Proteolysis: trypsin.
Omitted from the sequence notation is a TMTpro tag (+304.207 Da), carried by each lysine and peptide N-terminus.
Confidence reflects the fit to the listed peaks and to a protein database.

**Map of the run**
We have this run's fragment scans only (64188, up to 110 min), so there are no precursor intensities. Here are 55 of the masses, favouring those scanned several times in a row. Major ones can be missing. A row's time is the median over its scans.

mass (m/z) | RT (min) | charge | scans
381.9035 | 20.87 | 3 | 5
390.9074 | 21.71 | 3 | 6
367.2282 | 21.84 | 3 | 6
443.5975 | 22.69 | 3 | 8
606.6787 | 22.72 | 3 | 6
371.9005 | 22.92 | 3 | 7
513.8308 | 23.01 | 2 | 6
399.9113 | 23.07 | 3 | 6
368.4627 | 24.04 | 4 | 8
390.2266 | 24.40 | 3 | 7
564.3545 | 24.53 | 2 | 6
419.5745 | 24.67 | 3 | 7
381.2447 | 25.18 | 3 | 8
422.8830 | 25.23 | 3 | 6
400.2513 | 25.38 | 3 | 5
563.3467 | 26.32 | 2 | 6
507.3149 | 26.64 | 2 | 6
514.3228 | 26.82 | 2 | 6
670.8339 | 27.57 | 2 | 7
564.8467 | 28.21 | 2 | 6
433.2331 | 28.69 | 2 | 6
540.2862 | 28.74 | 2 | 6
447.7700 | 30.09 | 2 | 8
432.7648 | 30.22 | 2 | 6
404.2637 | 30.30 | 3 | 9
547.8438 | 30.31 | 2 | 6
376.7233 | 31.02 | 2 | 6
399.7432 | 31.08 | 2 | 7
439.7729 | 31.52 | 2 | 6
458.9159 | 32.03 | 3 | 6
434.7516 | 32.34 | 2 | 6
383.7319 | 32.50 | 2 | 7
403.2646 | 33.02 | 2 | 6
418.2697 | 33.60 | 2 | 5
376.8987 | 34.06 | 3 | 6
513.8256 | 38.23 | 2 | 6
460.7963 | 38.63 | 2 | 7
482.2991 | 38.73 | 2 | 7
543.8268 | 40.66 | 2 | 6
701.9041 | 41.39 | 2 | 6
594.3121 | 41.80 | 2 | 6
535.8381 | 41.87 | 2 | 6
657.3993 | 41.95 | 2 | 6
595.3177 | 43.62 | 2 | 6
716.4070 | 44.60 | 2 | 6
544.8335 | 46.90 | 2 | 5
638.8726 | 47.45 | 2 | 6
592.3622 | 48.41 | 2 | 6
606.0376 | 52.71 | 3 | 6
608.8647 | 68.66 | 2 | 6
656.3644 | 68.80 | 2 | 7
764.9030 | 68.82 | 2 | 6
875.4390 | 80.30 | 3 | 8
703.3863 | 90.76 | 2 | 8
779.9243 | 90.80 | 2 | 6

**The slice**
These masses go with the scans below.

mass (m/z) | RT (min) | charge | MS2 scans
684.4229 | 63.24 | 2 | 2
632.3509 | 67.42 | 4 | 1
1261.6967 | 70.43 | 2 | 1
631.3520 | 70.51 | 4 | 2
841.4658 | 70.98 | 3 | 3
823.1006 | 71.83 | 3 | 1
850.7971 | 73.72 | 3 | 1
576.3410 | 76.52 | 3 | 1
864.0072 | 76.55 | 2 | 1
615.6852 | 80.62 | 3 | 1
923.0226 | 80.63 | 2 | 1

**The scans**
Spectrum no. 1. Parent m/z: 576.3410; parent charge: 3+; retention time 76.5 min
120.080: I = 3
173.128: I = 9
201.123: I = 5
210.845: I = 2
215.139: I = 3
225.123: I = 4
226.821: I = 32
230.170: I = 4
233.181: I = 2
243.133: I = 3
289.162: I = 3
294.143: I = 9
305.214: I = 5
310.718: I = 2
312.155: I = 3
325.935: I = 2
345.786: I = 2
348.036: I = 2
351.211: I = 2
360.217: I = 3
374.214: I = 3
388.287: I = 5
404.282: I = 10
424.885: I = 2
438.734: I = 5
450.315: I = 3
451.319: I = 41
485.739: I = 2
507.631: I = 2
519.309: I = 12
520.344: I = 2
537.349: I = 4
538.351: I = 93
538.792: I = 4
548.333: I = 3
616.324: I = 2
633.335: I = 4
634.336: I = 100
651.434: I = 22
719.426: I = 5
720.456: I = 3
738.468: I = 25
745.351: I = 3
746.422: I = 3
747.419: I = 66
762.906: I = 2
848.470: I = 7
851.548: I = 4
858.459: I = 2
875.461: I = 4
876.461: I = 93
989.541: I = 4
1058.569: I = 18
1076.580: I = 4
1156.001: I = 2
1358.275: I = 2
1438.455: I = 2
Peak annotations:
ion	m/z
y1	451.319
y2	538.351
y3	651.434
y4	738.468
y5	851.548
b1	404.282
b2	519.309
b3	634.336
b4	747.419
b5	876.461
b6	989.541
b7	1076.580
y2-H2O	520.344
y4-H2O	720.456
b3-H2O	616.324
b5-H2O	858.459
b7-H2O	1058.569
a4	719.426
a5	848.470
internal LS-CO	173.128
internal LS	201.123
internal IE-CO	215.139
internal IE-H2O	225.123
internal IE	243.133
cleaved tag	305.214
Candidate peptides: {"VDDIELSLSK": 0.99}

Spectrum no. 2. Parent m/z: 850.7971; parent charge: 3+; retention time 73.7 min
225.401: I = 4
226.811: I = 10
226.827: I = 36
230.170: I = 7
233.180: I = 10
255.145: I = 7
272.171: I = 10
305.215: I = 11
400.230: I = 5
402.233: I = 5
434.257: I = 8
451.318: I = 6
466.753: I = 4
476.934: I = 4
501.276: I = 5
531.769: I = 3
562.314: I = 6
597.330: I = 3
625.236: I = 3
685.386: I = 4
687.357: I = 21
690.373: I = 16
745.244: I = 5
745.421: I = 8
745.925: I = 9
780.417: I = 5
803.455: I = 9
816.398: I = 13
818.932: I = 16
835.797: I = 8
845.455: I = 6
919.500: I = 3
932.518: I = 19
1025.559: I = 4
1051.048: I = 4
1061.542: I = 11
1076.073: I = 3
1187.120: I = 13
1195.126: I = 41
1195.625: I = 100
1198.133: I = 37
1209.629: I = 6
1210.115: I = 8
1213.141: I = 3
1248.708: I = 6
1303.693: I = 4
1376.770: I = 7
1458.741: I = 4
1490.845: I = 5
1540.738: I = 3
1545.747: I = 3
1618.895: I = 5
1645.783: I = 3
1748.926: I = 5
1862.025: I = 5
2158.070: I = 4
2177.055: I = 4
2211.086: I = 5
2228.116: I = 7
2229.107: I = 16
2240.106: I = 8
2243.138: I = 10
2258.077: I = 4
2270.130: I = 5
Peak annotations:
ion	m/z
y2	272.171
y3	400.230
y4	501.276
y5	687.357
y6	816.398
y7	1248.708
y8	1376.770
y9^2	745.421
y10	1618.895
b1	434.257
b2	562.314
b3	690.373
b4	803.455
b6	1061.542
b11^2	1025.559
b12^2	1076.073
y2-NH3	255.145
cleaved tag	305.215
y9^2 isotope	745.925
Candidate peptides: {"T(fo)QQIEELQKEWTQPR": 0.90}

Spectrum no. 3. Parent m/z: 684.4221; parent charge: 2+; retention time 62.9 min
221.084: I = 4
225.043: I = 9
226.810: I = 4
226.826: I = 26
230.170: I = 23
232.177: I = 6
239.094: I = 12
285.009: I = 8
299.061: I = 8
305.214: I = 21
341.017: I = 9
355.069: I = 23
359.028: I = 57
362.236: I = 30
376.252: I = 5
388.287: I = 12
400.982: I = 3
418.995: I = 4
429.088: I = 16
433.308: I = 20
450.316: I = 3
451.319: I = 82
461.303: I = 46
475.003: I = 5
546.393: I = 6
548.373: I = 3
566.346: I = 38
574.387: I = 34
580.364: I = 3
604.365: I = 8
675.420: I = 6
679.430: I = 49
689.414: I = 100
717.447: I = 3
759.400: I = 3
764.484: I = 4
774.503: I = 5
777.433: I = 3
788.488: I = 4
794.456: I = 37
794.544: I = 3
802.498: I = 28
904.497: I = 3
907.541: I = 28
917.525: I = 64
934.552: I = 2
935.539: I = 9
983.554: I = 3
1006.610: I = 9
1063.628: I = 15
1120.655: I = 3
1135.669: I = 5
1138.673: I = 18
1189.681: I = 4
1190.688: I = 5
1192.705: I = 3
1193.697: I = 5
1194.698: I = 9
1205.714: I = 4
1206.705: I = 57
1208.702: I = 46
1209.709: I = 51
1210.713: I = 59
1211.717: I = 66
Peak annotations:
ion	m/z
y1	451.319
y2	566.346
y3	679.430
y4	794.456
y5	907.541
y6	1006.610
b1	362.236
b2	461.303
b3	574.387
b4	689.414
b5	802.498
b6	917.525
y4-NH3	777.433
a2	433.308
a3	546.393
a5	774.503
precursor-H2O^2	675.420
cleaved tag	305.214
Candidate peptides: {"GVIDIDK": 0.95}

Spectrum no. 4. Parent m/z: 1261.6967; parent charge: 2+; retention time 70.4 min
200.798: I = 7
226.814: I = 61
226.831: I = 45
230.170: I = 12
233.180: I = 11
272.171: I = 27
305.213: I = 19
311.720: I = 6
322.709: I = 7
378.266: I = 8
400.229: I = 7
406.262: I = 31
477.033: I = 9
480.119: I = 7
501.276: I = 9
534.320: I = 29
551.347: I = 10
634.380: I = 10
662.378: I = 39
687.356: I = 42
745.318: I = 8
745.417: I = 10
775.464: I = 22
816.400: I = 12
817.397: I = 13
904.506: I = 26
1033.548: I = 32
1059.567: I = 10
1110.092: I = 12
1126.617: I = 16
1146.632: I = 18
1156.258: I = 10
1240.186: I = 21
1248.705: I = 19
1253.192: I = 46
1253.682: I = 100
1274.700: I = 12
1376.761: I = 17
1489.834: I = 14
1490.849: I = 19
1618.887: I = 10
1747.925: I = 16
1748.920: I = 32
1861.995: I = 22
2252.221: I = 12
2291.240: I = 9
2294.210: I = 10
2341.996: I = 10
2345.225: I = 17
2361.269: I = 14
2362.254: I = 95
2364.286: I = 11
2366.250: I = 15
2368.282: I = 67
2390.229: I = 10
Relative to scan 2, the neutral mass is about 27.99 Da lighter. Shared peaks include scan 2's y2, y3, y4, y5, y6, y7, y8 and y10. Moved by the same mass: that scan's b1 to 406.262, b2 to 534.320, b3 to 662.378, b4 to 775.464, b6 to 1033.548.
Peak annotations:
ion	m/z
y2	272.171
y3	400.229
y4	501.276
y5	687.356
y6	816.400
y7	1248.705
y8	1376.761
y9	1489.834
y10	1618.887
y11	1747.925
b1	406.262
b2	534.320
b3	662.378
b4	775.464
b5	904.506
b6	1033.548
b7	1146.632
b8	1274.700
a1	378.266
a3	634.380
precursor-NH3^2	1253.192
cleaved tag	305.213
y6 isotope	817.397
y9 isotope	1490.849
y11 isotope	1748.920
Candidate peptides: {"TQQIEELQKEWTQPR": 0.99}

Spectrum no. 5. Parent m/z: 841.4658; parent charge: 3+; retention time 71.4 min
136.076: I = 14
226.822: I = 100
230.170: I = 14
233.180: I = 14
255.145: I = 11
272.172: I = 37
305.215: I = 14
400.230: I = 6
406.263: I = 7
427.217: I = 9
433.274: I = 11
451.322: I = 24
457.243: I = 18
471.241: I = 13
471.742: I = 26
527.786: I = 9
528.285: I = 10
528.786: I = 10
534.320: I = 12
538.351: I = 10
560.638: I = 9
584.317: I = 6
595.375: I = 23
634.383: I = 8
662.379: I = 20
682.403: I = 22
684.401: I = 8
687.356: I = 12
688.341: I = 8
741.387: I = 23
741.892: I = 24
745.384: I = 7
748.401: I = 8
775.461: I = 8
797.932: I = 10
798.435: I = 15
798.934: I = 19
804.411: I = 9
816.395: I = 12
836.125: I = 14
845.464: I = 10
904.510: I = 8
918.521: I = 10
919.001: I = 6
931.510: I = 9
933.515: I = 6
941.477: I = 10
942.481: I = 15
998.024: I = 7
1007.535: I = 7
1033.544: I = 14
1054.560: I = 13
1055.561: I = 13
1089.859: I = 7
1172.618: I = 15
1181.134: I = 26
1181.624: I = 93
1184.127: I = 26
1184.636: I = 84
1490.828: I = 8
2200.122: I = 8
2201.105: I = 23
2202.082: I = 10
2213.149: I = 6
The same neutral mass as scan 4, at another charge. Shared peaks include that scan's b3, b4, b5, b6, y2, y3, y5 and y6.
Peak annotations:
ion	m/z
y2	272.172
y3	400.230
y5	687.356
y6	816.395
b1	406.263
b2	534.320
b3	662.379
b4	775.461
b5	904.510
b6	1033.544
b10^2	918.521
y2-NH3	255.145
a3	634.383
cleaved tag	305.215
Candidate peptides: {"TQQIEELQKEWTQPR": 0.99}
Likely interfering peptide: QAQDGHLPTLDLTASTGISDTSYSGSK/4 at m/z 840.44, with y1 451.322, y2 538.351, y3 595.375, y4 682.403, b5 804.411, y5 845.464, b6 941.477, b7 1054.560

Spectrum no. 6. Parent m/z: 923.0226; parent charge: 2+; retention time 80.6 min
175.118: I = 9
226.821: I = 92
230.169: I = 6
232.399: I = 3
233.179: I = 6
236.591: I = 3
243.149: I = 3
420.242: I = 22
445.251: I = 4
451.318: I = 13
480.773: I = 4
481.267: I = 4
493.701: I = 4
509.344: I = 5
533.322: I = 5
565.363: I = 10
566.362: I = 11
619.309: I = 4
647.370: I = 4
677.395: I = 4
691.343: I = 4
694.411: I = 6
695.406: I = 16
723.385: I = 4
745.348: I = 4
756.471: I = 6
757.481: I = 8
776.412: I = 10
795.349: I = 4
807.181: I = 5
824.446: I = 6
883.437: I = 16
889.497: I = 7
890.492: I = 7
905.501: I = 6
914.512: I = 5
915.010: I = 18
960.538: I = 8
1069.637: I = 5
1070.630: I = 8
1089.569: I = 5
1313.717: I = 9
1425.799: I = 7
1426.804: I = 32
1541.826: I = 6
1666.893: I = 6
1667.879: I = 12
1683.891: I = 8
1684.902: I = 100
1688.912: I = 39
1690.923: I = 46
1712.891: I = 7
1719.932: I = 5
Peak annotations:
ion	m/z
y1	175.118
y6	756.471
y9	1069.637
y12	1425.799
b1	420.242
b2	533.322
b3	647.370
b4	776.412
b5	889.497
b6	960.538
b7	1089.569
precursor-NH3^2	914.512
b5 isotope	890.492
Candidate peptides: {"DLNELAEQNLILR": 0.90}

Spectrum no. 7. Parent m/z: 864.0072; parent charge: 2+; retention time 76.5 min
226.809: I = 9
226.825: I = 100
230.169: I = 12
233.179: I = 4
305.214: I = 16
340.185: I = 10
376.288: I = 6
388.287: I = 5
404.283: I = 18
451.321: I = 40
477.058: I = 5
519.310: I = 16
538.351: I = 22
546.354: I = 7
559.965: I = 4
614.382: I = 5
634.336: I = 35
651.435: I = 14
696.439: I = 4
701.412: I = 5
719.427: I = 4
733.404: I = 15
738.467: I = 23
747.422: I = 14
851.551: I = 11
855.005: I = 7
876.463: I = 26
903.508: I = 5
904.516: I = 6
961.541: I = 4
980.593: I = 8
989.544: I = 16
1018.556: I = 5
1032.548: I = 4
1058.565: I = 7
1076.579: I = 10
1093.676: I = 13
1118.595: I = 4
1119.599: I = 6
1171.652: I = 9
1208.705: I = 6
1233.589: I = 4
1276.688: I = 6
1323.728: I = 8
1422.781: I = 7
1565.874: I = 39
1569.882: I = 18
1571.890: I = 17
The same neutral mass as scan 1, in a different charge state and at about the same time. Recurring here: scan 1's b5, b6, b7, y1, y2, y3, y4 and y5.
Peak annotations:
ion	m/z
y1	451.321
y2	538.351
y3	651.435
y4	738.467
y5	851.551
y6	980.593
y7	1093.676
y8	1208.705
y9	1323.728
b1	404.283
b2	519.310
b3	634.336
b4	747.422
b5	876.463
b6	989.544
b7	1076.579
b9	1276.688
b7-H2O	1058.565
b8-H2O	1171.652
a1	376.288
a4	719.427
precursor-H2O^2	855.005
cleaved tag	305.214
Candidate peptides: {"VDDIELSLSK": 0.99}

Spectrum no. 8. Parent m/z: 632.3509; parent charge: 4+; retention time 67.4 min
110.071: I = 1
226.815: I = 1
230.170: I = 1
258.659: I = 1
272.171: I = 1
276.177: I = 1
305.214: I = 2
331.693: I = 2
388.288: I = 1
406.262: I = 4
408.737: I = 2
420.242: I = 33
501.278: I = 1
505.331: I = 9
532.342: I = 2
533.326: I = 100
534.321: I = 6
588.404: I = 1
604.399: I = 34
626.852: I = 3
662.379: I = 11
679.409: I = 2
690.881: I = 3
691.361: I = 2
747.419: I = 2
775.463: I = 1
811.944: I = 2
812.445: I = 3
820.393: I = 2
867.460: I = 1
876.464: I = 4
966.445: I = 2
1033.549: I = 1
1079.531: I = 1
Relative to scan 4, the neutral mass is about 4.00 Da heavier. Shared peaks include that scan's b1, b2, b3, b4, b6, y2 and y4. Moved by the same mass: scan 4's y6 to 820.393.
Peak annotations:
ion	m/z
y2	272.171
y4	501.278
y6	820.393
y7^2	626.852
y8^2	690.881
y9^2	747.419
y10^2	811.944
y11^2	876.464
b1	406.262
b2	534.321
b3	662.379
b4	775.463
b6	1033.549
y11-H2O^2	867.460
cleaved tag	305.214
y10^2 isotope	812.445
Candidate peptides: {"TQQIEELQKEW(kyn)TQPR": 0.90}

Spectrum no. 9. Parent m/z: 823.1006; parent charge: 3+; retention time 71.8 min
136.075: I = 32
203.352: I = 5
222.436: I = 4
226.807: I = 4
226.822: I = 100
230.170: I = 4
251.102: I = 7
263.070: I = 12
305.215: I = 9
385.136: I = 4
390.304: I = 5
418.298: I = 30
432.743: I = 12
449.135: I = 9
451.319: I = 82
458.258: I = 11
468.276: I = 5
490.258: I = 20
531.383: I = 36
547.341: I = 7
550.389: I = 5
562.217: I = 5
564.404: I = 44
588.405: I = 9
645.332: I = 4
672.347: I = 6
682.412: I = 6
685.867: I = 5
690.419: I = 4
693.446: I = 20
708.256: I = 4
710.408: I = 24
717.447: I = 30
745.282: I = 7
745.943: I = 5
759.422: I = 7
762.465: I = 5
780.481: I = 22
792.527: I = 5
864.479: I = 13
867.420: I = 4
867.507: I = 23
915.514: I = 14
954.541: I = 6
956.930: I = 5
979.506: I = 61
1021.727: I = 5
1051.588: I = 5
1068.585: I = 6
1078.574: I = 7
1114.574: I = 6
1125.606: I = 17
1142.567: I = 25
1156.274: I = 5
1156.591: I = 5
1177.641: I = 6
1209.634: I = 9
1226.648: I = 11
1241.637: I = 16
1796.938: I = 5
Peak annotations:
ion	m/z
y1	451.319
y2	564.404
y3	693.446
y4	780.481
y5	867.507
y6	954.541
y7	1068.585
y8	1125.606
y9	1226.648
b1	418.298
b2	531.383
b3	588.405
b4	717.447
b5	864.479
b6	979.506
b7	1142.567
b8	1241.637
y4-H2O	762.465
y9-NH3	1209.634
y13-NH3^2	867.420
b6-CH4SO	915.514
b7-CH4SO	1078.574
b8-CH4SO	1177.641
a1	390.304
a7	1114.574
internal M(ox)D	263.070
internal GEM(ox)D	449.135
imm(Y)	136.075
cleaved tag	305.215
Candidate peptides: {"LLGEM(ox)DYVTGNSSSELK": 0.99}

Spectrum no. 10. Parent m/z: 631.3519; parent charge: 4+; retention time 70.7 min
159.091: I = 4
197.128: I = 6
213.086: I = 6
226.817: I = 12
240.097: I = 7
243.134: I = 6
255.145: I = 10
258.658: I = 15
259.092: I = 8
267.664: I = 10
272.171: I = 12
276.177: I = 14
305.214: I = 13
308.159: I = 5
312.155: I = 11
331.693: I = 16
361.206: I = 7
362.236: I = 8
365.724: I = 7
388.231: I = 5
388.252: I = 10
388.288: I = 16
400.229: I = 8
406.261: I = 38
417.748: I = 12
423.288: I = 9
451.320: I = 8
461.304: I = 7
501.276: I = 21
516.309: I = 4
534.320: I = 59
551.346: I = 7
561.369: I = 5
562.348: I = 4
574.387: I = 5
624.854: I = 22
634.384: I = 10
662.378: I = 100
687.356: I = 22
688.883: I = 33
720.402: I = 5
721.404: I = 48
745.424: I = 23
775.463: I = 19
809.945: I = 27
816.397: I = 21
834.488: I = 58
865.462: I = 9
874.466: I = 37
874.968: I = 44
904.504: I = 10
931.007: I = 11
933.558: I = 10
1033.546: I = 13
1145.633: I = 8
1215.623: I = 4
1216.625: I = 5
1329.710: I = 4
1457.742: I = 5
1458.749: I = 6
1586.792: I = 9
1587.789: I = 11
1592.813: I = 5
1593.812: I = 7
The same neutral mass as scan 4, at another charge and at about the same time. The peaks in common include scan 4's b4, b5, b6, y2, y3, y4, y5 and y6.
Peak annotations:
ion	m/z
y2	272.171
y3	400.229
y4	501.276
y5	687.356
y6	816.397
y7^2	624.854
y8^2	688.883
y9^2	745.424
y10^2	809.945
y11^2	874.466
y12^2	931.007
b1	406.261
b2	534.320
b3	662.378
b4	775.463
b5	904.504
b6	1033.546
y2-NH3	255.145
y11-H2O^2	865.462
b2-H2O	516.309
a3	634.384
internal IE	243.134
internal EE	259.092
internal QK	561.369
internal KE	562.348
imm(W)	159.091
cleaved tag	305.214
y11^2 isotope	874.968
Candidate peptides: {"TQQIEELQKEWTQPR": 0.99}

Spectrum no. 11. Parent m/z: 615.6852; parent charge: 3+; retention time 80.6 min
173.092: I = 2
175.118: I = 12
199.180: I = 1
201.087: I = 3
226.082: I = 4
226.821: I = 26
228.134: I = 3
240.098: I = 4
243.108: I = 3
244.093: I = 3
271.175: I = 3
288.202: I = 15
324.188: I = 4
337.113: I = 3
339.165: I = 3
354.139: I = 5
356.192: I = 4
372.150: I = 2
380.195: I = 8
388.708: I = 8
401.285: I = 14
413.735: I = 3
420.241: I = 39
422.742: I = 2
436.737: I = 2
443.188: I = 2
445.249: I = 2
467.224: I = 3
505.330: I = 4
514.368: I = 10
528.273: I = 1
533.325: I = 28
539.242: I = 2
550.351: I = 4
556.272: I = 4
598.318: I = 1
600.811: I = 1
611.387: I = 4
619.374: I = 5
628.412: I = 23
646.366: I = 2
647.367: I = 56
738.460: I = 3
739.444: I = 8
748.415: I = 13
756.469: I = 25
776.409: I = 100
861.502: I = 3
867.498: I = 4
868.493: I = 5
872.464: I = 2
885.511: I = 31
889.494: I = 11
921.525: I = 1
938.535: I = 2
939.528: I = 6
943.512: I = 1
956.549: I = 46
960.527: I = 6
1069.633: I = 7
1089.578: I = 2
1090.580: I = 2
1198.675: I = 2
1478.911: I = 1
The same neutral mass as scan 6, in a different charge state and at about the same time. Recurring here: that scan's b3, b4, b5, b6, b7, y1, y6 and y9.
Peak annotations:
ion	m/z
y1	175.118
y2	288.202
y3	401.285
y4	514.368
y5	628.412
y6	756.469
y7	885.511
y8	956.549
y9	1069.633
y10	1198.675
b1	420.241
b2	533.325
b3	647.367
b4	776.409
b5	889.494
b6	960.527
b7	1089.578
y2-NH3	271.175
y5-NH3	611.387
y6-NH3	739.444
y7-H2O	867.498
y7-NH3	868.493
y8-H2O	938.535
y8-NH3	939.528
b5-NH3	872.464
a2	505.330
a3	619.374
a4	748.415
a5	861.502
internal AE-CO	173.092
internal AE	201.087
internal NE-H2O	226.082
internal LN	228.134
internal QN	243.108
internal NE	244.093
internal EQN-H2O	354.139
internal QNL	356.192
internal EQN	372.150
internal AEQN	443.188
b7 isotope	1090.580
Candidate peptides: {"DLNELAEQNLILR": 0.99}

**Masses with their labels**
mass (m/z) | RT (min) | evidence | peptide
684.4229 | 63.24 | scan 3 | GVIDIDK
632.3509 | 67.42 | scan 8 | TQQIEELQKEW(kyn)TQPR
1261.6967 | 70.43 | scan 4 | TQQIEELQKEWTQPR
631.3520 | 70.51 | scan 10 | TQQIEELQKEWTQPR
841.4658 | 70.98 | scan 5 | TQQIEELQKEWTQPR
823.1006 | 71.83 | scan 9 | LLGEM(ox)DYVTGNSSSELK
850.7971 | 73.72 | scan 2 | T(fo)QQIEELQKEWTQPR
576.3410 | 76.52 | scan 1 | VDDIELSLSK
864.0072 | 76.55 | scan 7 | VDDIELSLSK
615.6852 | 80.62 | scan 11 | DLNELAEQNLILR
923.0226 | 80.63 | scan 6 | DLNELAEQNLILR